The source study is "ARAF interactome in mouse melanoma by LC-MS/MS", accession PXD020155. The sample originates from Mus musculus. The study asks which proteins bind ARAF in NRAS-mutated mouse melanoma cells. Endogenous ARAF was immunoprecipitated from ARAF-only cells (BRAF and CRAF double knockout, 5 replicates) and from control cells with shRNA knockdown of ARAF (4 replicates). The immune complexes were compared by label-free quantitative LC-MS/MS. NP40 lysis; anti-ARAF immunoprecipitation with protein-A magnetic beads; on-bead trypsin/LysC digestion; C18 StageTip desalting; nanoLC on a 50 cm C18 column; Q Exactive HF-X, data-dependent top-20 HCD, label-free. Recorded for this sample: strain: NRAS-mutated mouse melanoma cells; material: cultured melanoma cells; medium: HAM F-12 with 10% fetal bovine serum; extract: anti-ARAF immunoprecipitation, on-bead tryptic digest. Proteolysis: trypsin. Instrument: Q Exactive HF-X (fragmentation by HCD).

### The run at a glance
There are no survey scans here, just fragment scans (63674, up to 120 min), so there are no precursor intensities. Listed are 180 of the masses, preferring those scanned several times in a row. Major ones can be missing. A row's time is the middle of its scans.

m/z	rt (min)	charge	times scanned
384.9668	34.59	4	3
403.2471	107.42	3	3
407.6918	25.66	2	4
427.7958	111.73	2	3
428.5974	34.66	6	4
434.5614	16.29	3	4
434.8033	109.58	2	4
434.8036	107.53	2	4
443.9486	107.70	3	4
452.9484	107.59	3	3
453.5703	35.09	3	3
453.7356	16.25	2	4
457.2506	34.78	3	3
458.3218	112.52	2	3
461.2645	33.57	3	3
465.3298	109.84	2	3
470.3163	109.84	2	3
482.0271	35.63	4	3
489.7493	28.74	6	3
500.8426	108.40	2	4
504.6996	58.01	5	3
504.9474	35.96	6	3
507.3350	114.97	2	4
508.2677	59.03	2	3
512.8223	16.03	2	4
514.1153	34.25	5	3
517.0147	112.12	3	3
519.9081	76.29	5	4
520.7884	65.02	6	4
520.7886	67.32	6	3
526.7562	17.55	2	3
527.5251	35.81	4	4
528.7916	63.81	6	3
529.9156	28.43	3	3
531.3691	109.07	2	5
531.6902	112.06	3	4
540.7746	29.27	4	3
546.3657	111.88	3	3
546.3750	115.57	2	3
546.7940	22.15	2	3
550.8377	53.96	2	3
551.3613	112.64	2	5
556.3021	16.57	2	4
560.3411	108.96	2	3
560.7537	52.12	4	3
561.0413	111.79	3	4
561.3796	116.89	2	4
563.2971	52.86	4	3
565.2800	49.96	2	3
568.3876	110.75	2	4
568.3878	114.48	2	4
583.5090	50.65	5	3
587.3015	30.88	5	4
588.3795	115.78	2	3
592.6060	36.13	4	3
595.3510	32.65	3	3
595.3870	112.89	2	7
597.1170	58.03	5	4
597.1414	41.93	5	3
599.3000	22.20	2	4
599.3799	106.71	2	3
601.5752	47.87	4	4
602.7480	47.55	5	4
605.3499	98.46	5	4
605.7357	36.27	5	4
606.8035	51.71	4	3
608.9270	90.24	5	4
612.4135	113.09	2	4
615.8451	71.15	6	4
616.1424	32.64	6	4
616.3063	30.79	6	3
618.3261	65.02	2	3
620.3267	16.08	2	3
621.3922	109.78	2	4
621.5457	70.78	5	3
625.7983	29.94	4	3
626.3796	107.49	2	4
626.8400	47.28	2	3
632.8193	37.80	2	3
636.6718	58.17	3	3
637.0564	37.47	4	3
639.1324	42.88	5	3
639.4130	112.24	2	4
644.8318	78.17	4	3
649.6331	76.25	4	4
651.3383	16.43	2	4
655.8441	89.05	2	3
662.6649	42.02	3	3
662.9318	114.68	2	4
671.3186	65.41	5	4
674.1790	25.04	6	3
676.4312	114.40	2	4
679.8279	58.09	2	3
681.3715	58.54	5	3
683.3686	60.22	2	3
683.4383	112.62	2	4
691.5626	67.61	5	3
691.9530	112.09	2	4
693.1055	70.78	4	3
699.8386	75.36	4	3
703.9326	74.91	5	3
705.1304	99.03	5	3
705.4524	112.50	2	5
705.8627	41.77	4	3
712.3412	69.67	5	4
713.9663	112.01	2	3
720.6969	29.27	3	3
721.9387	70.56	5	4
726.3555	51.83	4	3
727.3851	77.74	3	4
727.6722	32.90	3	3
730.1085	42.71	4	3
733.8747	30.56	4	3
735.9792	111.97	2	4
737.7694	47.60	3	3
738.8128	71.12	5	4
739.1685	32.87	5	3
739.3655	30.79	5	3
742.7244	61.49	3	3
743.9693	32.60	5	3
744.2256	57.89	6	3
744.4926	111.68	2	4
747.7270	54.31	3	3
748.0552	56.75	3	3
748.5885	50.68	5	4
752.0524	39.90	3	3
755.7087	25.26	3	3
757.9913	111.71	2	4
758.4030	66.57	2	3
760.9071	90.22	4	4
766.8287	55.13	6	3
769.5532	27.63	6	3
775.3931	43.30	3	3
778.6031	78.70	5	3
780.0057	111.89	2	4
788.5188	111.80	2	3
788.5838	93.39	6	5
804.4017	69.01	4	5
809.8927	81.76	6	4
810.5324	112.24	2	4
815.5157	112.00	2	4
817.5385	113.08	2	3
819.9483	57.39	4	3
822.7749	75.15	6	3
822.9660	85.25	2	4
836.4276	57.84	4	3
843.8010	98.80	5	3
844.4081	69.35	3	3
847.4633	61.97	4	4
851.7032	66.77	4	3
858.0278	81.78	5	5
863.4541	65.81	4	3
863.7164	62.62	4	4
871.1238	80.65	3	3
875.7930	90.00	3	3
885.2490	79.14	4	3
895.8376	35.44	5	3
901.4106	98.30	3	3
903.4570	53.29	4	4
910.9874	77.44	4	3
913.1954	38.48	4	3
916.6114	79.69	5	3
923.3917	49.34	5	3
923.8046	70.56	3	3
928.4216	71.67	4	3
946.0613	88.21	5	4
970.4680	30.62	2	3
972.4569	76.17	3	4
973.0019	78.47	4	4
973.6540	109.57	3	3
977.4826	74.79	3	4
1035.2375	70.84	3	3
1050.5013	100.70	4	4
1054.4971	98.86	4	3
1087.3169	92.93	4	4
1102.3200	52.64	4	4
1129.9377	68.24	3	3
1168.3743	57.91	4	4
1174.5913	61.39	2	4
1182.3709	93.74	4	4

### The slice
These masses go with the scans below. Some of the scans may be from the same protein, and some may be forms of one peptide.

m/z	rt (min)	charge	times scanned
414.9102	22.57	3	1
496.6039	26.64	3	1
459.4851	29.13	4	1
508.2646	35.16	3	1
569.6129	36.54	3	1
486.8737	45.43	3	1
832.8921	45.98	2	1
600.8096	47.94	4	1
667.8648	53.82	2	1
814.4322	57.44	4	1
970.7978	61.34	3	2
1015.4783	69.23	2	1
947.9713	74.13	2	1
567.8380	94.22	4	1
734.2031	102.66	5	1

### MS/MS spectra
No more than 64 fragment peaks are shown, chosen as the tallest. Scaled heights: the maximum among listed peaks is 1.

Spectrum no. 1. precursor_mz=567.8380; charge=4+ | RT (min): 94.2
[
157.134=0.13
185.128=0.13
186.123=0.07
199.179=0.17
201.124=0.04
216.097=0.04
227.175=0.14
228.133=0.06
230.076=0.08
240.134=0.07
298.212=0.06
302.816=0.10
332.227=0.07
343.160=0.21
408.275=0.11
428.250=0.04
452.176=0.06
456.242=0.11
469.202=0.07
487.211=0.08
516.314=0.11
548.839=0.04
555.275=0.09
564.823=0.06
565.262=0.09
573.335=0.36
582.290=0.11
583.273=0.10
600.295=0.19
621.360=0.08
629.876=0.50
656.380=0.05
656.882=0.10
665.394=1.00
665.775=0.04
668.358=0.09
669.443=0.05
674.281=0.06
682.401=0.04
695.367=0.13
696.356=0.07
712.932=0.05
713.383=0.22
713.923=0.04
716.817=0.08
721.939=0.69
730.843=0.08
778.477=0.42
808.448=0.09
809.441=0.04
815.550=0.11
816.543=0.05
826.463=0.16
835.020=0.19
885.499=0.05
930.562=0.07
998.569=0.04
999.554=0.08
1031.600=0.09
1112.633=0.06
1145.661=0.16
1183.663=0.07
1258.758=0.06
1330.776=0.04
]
Plausible peptides:
  GSINDIILIALNTDLRTIGKK - 0.99
Fragment annotation:
- int IA-CO, 157.134
- int IA, 185.128
- int GK, 186.123
- int II-CO, 199.179
- int SI, 201.124
- int NT, 216.097
- int II, 227.175
- int IN, 228.133
- int ND, 230.076
- b3-H2O, 240.134
- int LIA, 298.212
- y3, 332.227
- int IND, 343.160
- y7^2+, 408.275
- int INDI, 456.242
- b5-H2O, 469.202
- b5, 487.211
- y9^2+, 516.314
- y10-NH3^2+, 564.823
- y10^2+, 573.335
- b6-H2O, 582.290
- b6-NH3, 583.273
- b6, 600.295
- y11-NH3^2+, 621.360
- y11^2+, 629.876
- y12-H2O^2+, 656.380
- y12-NH3^2+, 656.882
- y12^2+, 665.394
- b7-H2O, 695.367
- b7-NH3, 696.356
- y13-H2O^2+, 712.932
- b7, 713.383
- y13^2+, 721.939
- y14^2+, 778.477
- b8-H2O, 808.448
- b8-NH3, 809.441
- y7, 815.550
- b8, 826.463
- y15^2+, 835.020
- y8, 930.562
- y9, 1031.600
- y10, 1145.661
- y11, 1258.758

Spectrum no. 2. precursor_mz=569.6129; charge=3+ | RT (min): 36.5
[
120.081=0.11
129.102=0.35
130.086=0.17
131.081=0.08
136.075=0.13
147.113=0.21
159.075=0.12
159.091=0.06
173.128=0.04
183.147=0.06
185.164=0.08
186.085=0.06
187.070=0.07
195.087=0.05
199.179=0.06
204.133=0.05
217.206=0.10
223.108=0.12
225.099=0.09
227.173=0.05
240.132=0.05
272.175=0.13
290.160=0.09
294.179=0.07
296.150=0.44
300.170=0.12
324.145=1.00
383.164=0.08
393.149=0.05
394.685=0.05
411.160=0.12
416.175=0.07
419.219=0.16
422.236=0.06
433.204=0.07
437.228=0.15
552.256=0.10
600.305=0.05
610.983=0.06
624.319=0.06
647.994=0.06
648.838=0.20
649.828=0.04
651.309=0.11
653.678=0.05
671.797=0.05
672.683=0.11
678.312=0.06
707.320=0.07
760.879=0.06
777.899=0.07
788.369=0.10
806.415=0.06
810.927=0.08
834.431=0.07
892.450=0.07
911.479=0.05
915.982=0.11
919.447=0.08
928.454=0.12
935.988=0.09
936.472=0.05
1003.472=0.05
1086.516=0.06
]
Plausible peptides:
  DASHPLGLQHNDGAFK - 0.99
Fragment annotation:
- F immonium, 120.081
- y1-H2O, 129.102
- y1-NH3, 130.086
- y1, 147.113
- a2, 159.075
- b2, 187.070
- y2, 294.179
- a4, 383.164
- b4-H2O, 393.149
- y7^2+, 394.685
- b4, 411.160
- y4, 422.236
- y11^2+, 600.305
- y12^2+, 648.838
- y6, 651.309
- b13^2+, 671.797
- b7, 678.312
- b14^2+, 707.320
- y14^2+, 760.879
- y7, 788.369
- b9, 919.447
- y10, 1086.516

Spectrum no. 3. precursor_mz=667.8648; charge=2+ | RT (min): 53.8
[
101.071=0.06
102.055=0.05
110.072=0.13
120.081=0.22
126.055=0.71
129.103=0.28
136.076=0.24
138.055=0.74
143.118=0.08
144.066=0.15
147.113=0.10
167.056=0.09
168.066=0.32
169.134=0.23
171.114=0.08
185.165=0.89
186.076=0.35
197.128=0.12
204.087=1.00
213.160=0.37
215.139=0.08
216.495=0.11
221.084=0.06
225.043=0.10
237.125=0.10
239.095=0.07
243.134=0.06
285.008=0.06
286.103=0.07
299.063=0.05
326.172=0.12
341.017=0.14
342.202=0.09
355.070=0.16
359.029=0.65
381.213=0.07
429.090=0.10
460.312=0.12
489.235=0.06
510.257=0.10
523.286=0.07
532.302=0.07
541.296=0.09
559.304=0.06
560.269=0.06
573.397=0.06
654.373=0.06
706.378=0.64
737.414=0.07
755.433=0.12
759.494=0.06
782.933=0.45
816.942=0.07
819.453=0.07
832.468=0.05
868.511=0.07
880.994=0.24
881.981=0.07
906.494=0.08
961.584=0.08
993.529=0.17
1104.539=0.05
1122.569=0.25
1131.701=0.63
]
Plausible peptides:
  VIESSIPVEYAK - 0.99
Fragment annotation:
- E immonium, 102.055
- y1-H2O, 129.103
- Y immonium, 136.076
- y1, 147.113
- a2, 185.165
- b2, 213.160
- int PVE, 326.172
- b3, 342.202
- y3, 381.213
- int PVEY, 489.235
- y4, 510.257
- int PVEYA, 560.269
- y6, 706.378
- y8, 906.494
- y9, 993.529
- y10, 1122.569

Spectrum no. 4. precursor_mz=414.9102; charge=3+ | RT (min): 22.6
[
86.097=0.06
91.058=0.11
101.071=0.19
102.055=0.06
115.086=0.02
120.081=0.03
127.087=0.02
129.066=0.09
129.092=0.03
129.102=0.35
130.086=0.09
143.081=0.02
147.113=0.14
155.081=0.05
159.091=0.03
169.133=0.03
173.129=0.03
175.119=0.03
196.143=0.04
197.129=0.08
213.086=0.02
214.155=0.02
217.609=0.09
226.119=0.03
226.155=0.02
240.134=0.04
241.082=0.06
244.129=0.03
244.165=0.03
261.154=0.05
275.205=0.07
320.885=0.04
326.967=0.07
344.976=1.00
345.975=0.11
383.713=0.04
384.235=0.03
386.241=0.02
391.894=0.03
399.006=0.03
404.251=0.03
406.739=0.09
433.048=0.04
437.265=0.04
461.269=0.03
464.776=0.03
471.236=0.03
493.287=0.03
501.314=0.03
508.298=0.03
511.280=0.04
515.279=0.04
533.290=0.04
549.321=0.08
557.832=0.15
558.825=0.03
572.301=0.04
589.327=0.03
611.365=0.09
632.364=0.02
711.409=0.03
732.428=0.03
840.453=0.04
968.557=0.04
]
Plausible peptides:
  GAVRLNVEEKK - 0.99
Fragment annotation:
- L/I immonium, 86.097
- a2, 101.071
- E immonium, 102.055
- b2, 129.066
- y1-H2O, 129.102
- y1-NH3, 130.086
- y1, 147.113
- y2, 275.205
- b4, 384.235
- y3-H2O, 386.241
- y3, 404.251
- y8^2+, 508.298
- y4-H2O, 515.279
- y4, 533.290
- y9-NH3^2+, 549.321
- y9^2+, 557.832
- b6, 611.365
- y5, 632.364

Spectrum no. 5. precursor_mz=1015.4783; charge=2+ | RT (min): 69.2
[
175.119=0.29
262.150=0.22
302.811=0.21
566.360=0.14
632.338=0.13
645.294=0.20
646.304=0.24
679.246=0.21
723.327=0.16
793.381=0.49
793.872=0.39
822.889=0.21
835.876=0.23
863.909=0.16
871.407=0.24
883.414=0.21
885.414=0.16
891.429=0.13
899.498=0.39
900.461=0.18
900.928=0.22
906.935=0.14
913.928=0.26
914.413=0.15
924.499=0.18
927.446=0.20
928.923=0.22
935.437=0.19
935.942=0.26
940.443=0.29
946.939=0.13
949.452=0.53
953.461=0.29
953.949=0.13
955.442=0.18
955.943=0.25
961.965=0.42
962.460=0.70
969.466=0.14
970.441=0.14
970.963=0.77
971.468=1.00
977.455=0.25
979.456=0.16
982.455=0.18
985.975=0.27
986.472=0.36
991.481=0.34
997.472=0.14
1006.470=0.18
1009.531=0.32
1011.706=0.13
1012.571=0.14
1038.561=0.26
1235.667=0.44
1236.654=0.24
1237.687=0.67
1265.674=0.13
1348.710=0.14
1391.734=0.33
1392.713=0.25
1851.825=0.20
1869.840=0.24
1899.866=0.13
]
Plausible peptides: unassigned

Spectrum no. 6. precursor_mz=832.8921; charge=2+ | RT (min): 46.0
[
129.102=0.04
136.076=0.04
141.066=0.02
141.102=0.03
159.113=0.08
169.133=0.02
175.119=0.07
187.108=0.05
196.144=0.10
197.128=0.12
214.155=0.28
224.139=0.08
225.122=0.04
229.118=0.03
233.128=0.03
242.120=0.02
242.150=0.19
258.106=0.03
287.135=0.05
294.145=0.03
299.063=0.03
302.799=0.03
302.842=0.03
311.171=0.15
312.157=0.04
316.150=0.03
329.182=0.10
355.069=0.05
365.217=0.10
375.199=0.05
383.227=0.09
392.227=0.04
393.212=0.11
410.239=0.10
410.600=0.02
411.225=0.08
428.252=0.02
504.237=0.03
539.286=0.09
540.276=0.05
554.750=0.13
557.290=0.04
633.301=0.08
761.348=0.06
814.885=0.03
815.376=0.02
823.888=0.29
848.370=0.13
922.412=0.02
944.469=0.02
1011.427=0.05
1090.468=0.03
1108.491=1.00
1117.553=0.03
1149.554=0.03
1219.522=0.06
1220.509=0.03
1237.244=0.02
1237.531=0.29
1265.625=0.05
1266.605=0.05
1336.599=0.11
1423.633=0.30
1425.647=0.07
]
Plausible peptides:
  QLSVEPYSQEEAER - 0.99
Fragment annotation:
- Y immonium, 136.076
- int SV-CO, 159.113
- y1, 175.119
- int SV, 187.108
- a2, 214.155
- b2-H2O, 224.139
- b2-NH3, 225.122
- int VE, 229.118
- b2, 242.150
- int QE, 258.106
- y2-NH3, 287.135
- b3-H2O, 311.171
- b3-NH3, 312.157
- int SVE, 316.150
- b3, 329.182
- y3, 375.199
- b4-H2O, 410.239
- b4-NH3, 411.225
- b4, 428.252
- y4, 504.237
- b5-H2O, 539.286
- y9^2+, 554.750
- b5, 557.290
- y6, 761.348
- prec-H2O^2+, 823.888
- y7, 848.370
- y8, 1011.427
- y9-H2O, 1090.468
- y9, 1108.491
- y10-H2O, 1219.522
- y10-NH3, 1220.509
- y10, 1237.531
- y11, 1336.599
- y12, 1423.633

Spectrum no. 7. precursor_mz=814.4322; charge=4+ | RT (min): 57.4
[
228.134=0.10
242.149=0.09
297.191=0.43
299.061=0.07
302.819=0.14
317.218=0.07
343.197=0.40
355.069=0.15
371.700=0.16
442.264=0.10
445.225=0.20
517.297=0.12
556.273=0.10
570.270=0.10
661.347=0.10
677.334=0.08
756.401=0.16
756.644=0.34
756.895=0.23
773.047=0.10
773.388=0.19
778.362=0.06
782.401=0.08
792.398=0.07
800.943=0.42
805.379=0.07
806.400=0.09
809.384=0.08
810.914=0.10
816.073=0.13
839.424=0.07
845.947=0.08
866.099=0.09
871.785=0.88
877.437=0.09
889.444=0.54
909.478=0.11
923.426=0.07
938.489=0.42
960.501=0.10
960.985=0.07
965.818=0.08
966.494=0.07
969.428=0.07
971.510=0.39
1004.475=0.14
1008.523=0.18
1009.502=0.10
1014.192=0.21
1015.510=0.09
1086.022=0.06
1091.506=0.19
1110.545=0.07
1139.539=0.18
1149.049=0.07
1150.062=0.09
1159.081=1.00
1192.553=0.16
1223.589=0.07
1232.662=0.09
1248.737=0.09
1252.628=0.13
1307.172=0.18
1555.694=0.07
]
Plausible peptides:
  TLQVSLPAKPANDNDEFEKQRTAAIAEVAK - 0.90
Fragment annotation:
- int QV, 228.134
- int LQ, 242.149
- int PAK, 297.191
- y3, 317.218
- b3, 343.197
- b4, 442.264
- y5, 517.297
- y21^3+, 773.047
- y21^3+ M+1, 773.388
- y23^3+, 839.424
- y15^2+, 845.947
- y24^3+, 871.785
- y25^3+, 909.478
- y26^3+, 938.489
- y17^2+, 960.501
- y27^3+, 971.510
- y18-NH3^2+, 1009.502
- y28^3+, 1014.192
- y20^2+, 1110.545
- y21-H2O^2+, 1150.062
- y21^2+, 1159.081
- y24^2+, 1307.172

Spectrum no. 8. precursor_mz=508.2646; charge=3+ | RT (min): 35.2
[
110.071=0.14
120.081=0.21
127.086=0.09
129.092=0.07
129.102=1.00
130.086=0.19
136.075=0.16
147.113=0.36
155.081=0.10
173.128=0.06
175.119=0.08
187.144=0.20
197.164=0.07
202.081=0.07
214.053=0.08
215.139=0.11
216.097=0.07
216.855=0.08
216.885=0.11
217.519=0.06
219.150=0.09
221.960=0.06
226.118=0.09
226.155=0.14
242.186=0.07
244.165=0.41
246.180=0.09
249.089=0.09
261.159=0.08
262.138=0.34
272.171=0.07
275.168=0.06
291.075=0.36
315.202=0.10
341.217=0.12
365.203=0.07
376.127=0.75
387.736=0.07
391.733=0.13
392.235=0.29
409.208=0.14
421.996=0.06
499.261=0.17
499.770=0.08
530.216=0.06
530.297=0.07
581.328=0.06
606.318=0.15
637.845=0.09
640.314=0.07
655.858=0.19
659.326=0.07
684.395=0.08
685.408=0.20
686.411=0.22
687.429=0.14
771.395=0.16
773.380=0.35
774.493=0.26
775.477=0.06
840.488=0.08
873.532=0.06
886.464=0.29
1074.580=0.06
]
Plausible peptides:
  TM[+15.9949]NSEAVSGLKIEK - 0.90
Fragment annotation:
- y1-H2O, 129.102
- y1-NH3, 130.086
- y1, 147.113
- b2, 249.089
- y7^2+, 387.736
- y12^2+, 637.845
- y6, 687.429
- y8, 873.532

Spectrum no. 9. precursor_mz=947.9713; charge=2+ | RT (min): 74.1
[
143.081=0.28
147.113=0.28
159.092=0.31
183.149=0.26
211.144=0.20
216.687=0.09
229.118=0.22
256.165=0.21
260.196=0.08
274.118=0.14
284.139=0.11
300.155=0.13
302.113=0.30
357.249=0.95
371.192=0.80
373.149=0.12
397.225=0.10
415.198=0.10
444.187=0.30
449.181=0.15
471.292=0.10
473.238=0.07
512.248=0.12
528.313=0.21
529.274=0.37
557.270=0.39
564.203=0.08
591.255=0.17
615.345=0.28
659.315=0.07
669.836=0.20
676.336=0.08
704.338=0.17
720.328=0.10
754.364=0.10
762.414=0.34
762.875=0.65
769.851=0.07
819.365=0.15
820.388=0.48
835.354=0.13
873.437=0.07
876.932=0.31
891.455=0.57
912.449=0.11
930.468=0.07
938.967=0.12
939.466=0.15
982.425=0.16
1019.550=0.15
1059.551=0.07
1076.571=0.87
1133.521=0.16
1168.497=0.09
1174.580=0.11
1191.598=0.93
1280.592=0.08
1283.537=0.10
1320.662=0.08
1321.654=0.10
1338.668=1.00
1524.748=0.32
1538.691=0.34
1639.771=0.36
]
Plausible peptides:
  AAIDWFDGKEFSGNPIK - 0.99
Fragment annotation:
- b2, 143.081
- y1, 147.113
- W immonium, 159.092
- int PI-CO, 183.149
- int PI, 211.144
- int ID, 229.118
- b3, 256.165
- y2, 260.196
- int DW-CO, 274.118
- int AID, 300.155
- int DW, 302.113
- y3, 357.249
- b4, 371.192
- int IDW, 415.198
- int DWF, 449.181
- y4, 471.292
- y5, 528.313
- a5, 529.274
- b5, 557.270
- y6, 615.345
- y12^2+, 669.836
- b6, 704.338
- y13-NH3^2+, 754.364
- y7, 762.414
- y13^2+, 762.875
- b14^2+, 769.851
- b7, 819.365
- y14^2+, 820.388
- y8-H2O, 873.437
- y15^2+, 876.932
- y8, 891.455
- y16^2+, 912.449
- prec-H2O^2+, 938.967
- prec-H2O^2+ M+1, 939.466
- y9, 1019.550
- y10-NH3, 1059.551
- y10, 1076.571
- b10, 1133.521
- y11-NH3, 1174.580
- y11, 1191.598
- b11, 1280.592
- y12-H2O, 1320.662
- y12-H2O M+1, 1321.654
- y12, 1338.668
- y13, 1524.748
- b14, 1538.691
- y14, 1639.771

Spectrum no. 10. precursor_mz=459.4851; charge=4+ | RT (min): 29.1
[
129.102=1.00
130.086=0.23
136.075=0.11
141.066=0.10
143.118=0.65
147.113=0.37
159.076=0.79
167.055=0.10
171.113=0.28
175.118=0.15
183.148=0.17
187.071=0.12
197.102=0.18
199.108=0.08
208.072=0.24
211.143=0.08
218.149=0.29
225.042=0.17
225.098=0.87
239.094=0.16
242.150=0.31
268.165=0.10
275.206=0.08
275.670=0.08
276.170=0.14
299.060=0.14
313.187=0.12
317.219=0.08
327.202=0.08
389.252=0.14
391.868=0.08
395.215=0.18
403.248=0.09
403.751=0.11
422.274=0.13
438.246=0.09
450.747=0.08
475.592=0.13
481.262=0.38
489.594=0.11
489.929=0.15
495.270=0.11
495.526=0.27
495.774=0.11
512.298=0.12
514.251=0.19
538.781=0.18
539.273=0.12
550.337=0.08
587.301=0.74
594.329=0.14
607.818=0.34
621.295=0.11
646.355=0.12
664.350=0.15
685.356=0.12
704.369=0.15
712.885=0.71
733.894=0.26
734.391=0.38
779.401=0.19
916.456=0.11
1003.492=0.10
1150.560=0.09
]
Against scan 2, this peptide measures about 128.09 Da heavier. Shared peaks include scan 2's b2 and y1. Shifted by that mass, divided by the ion's charge: that scan's y2 to 422.274 (y3 here), y4 to 550.337 (y5 here), y6 to 779.401 (y7 here), y7 to 916.456 (y8 here), y11^2+ to 664.350 (y12^2+ here).
Plausible peptides:
  DASHPLGLQHNDGAFKK - 0.99
Fragment annotation:
- y1-H2O, 129.102
- y1-NH3, 130.086
- y1, 147.113
- a2, 159.076
- b2, 187.071
- int PLG, 268.165
- y2, 275.206
- y5^2+, 275.670
- y3, 422.274
- y13^3+, 475.592
- y9-NH3^2+, 514.251
- y5, 550.337
- y11^2+, 607.818
- b6, 621.295
- y12^2+, 664.350
- y13-NH3^2+, 704.369
- y13^2+, 712.885
- y7, 779.401
- y8, 916.456

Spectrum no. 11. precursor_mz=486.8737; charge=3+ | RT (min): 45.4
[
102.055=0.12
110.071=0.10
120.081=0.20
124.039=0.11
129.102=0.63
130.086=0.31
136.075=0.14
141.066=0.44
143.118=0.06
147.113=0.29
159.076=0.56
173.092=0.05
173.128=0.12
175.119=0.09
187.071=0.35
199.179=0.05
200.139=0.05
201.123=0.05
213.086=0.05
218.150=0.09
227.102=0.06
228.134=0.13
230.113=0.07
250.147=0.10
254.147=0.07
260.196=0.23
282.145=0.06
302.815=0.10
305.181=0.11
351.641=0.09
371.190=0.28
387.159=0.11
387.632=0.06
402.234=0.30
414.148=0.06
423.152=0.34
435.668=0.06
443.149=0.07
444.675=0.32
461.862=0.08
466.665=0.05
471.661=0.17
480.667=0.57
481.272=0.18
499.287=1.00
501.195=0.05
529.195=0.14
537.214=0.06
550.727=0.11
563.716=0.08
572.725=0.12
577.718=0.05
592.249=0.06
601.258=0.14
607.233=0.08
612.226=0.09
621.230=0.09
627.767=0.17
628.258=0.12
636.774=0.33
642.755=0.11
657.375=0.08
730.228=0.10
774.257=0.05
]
Plausible peptides:
  GEATVSFDDPPSAK with a calcium ion in place of two protons (+37.947 Da); the site is not settled - 0.90
Fragment annotation:
- E immonium, 102.055
- F immonium, 120.081
- y1-H2O, 129.102
- y1-NH3, 130.086
- y1, 147.113
- a2, 159.076
- int AT, 173.092
- b2, 187.071
- y2-H2O, 200.139
- y2-NH3, 201.123
- y2, 218.150
- a3, 230.113
- y5^2+, 250.147
- int PPS, 282.145
- y3, 305.181
- y4, 402.234
- y5-H2O, 481.272
- y5, 499.287
- y9^2+, 501.195
- y10^2+, 550.727
- y11-H2O^2+, 592.249
- y11^2+, 601.258
- y12-H2O^2+, 627.767
- y12-NH3^2+, 628.258
- y12^2+, 636.774

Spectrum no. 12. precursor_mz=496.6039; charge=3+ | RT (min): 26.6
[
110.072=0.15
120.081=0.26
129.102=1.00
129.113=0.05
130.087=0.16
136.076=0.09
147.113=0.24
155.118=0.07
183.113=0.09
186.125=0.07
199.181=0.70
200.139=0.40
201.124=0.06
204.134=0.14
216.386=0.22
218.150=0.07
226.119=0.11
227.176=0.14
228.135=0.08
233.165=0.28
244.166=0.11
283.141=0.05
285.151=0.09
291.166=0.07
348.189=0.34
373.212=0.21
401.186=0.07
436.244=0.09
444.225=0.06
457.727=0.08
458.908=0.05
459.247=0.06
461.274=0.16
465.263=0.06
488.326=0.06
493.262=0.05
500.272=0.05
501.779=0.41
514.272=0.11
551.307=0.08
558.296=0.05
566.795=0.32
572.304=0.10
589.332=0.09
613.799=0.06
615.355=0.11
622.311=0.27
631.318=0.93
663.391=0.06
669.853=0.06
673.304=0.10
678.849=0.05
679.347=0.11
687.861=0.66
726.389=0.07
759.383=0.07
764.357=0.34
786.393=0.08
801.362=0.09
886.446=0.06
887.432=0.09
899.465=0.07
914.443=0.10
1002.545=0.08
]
Plausible peptides:
  LLESRYHQIGSGK - 0.99
Fragment annotation:
- H immonium, 110.072
- y1-H2O, 129.102
- R immonium, 129.113
- y1-NH3, 130.087
- Y immonium, 136.076
- y1, 147.113
- y2-H2O, 186.125
- a2, 199.181
- y2, 204.134
- b2, 227.176
- y3, 291.166
- y4, 348.189
- y12^3+, 458.908
- y12^3+ M+1, 459.247
- y5, 461.274
- b8^2+, 514.272
- y10^2+, 566.795
- y6-NH3, 572.304
- y6, 589.332
- y11-H2O^2+, 622.311
- y11^2+, 631.318
- y12-H2O^2+, 678.849
- y12-NH3^2+, 679.347
- y12^2+, 687.861
- y7, 726.389
- b7, 899.465

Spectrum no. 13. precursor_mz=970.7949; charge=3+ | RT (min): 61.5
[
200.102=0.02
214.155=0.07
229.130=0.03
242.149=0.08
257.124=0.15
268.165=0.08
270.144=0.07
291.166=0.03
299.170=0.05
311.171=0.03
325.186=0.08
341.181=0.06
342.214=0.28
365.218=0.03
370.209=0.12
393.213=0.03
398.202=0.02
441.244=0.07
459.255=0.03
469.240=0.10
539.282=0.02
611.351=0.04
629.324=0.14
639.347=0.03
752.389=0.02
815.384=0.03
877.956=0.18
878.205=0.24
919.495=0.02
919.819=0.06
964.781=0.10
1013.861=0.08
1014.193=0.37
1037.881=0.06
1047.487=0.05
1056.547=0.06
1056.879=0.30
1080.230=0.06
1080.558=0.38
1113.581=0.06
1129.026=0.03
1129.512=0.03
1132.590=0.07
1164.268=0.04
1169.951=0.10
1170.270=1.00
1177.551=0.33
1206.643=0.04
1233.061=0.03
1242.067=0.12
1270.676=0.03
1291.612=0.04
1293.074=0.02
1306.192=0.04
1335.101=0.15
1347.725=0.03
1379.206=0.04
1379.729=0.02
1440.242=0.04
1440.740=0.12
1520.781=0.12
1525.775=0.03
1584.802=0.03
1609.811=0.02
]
Plausible peptides:
  QLSVEPYSQEEAERAAGMGSYVQPQR - 0.60
  something unlisted - 0.40
Fragment annotation:
- a2, 214.155
- b2, 242.149
- b3-H2O, 311.171
- b5-H2O, 539.282
- b14-NH3^2+, 815.384
- prec-H2O^3+, 964.781
- y19^2+, 1047.487
- y20^2+, 1129.026
- y21^2+, 1177.551
- y22-H2O^2+, 1233.061
- y22^2+, 1242.067
- y23^2+, 1291.612
- y24^2+, 1335.101

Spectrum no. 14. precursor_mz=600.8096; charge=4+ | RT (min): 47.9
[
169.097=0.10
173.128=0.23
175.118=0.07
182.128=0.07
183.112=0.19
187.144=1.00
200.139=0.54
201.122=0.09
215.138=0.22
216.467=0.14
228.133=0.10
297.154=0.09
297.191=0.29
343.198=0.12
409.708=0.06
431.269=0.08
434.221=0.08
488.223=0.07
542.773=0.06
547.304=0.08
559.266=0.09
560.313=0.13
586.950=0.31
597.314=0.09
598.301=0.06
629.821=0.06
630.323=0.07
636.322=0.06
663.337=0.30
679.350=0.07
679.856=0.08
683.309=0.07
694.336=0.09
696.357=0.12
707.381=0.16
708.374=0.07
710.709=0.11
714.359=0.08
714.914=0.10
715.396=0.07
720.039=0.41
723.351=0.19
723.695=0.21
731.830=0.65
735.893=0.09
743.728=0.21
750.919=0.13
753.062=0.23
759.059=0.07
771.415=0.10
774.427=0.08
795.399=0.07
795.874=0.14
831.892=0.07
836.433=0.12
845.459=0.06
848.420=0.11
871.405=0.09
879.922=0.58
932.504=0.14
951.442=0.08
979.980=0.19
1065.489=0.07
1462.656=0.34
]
Relative to scan 7, the neutral mass is about 854.49 Da lighter. Recurring here: scan 7's b3. Shifted by that mass, divided by the ion's charge: scan 7's y20^2+ to 683.309 (y11^2+ here), y21^2+ to 731.830 (y12^2+ here), y21^3+ to 488.223 (y12^3+ here), y24^2+ to 879.922 (y15^2+ here), y24^3+ to 586.950 (y15^3+ here).
Plausible peptides:
  TLQVSLPAKPANDNDEFEKQR - 0.99
Fragment annotation:
- int PA, 169.097
- int SL-CO, 173.128
- y1, 175.118
- int SL-H2O, 183.112
- a2, 187.144
- int AK, 200.139
- int SL, 201.122
- b2, 215.138
- int QV, 228.133
- int PAK, 297.191
- b3, 343.198
- y6-H2O^2+, 409.708
- y3, 431.269
- y12^3+, 488.223
- y4, 560.313
- y15^3+, 586.950
- y11^2+, 683.309
- y5, 707.381
- y12^2+, 731.830
- y13^2+, 795.874
- y6, 836.433
- y15-NH3^2+, 871.405
- y15^2+, 879.922
- y7, 951.442
- y17^2+, 979.980
- y8, 1065.489
- y12, 1462.656

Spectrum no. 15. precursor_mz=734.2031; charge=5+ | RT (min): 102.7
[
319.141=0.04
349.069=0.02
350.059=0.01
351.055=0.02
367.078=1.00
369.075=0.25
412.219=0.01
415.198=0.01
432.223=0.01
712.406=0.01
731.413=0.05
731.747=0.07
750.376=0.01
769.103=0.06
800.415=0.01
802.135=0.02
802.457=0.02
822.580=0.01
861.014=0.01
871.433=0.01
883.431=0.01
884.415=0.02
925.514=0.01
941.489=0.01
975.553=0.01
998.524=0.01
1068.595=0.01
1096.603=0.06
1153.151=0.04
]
Plausible peptides:
  NGFLLLSDSNTTVLGGEVEHLIDKWALQRSLLK - 0.60
  something unlisted - 0.40
Fragment annotation:
- b3, 319.141
- b4-NH3, 415.198
- b4, 432.223
- y18^3+, 712.406
- y19^3+, 731.413
- y19^3+ M+1, 731.747
- y20^3+, 769.103
- y21^3+, 802.135
- y14^2+, 861.014
- y19^2+, 1096.603
- y20^2+, 1153.151

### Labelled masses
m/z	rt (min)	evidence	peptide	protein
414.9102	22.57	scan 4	GAVRLNVEEKK	G3bp1
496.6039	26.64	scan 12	LLESRYHQIGSGK	Hnrnpdl
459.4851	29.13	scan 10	DASHPLGLQHNDGAFKK	Tdrd3
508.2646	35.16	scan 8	TM[+15.9949]NSEAVSGLKIEK	Tdrd3
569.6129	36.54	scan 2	DASHPLGLQHNDGAFK	Tdrd3
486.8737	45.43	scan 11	GEATVSFDDPPSAK plus a calcium ion in place of two protons (+37.947 Da), site not determined	Fus
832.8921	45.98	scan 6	QLSVEPYSQEEAER	Znf593
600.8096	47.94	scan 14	TLQVSLPAKPANDNDEFEKQR	Tdrd3
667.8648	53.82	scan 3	VIESSIPVEYAK	Tdrd3
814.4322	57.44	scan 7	TLQVSLPAKPANDNDEFEKQRTAAIAEVAK	Tdrd3
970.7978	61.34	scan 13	QLSVEPYSQEEAERAAGMGSYVQPQR (uncertain)	Znf593, if the peptide is right
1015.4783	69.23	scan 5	unknown	-
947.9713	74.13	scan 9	AAIDWFDGKEFSGNPIK	Fus
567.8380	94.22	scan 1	GSINDIILIALNTDLRTIGKK	Tdrd3
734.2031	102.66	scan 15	NGFLLLSDSNTTVLGGEVEHLIDKWALQRSLLK (uncertain)	Tdrd3, if the peptide is right

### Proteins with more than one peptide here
- Scans 1, 2, 3, 7, 8, 10 and 14: 7 peptides of Tudor domain-containing protein 3 (Tdrd3, Q91W18). These scans cover residues 31-51, 207-236, 482-498, 553-566 and 635-646 of its 743 residues. Scan 15 may belong here too.
- Scans 9 and 11: 2 peptides of RNA-binding protein FUS (Fus, P56959). These scans cover residues 328-358 of its 518 residues.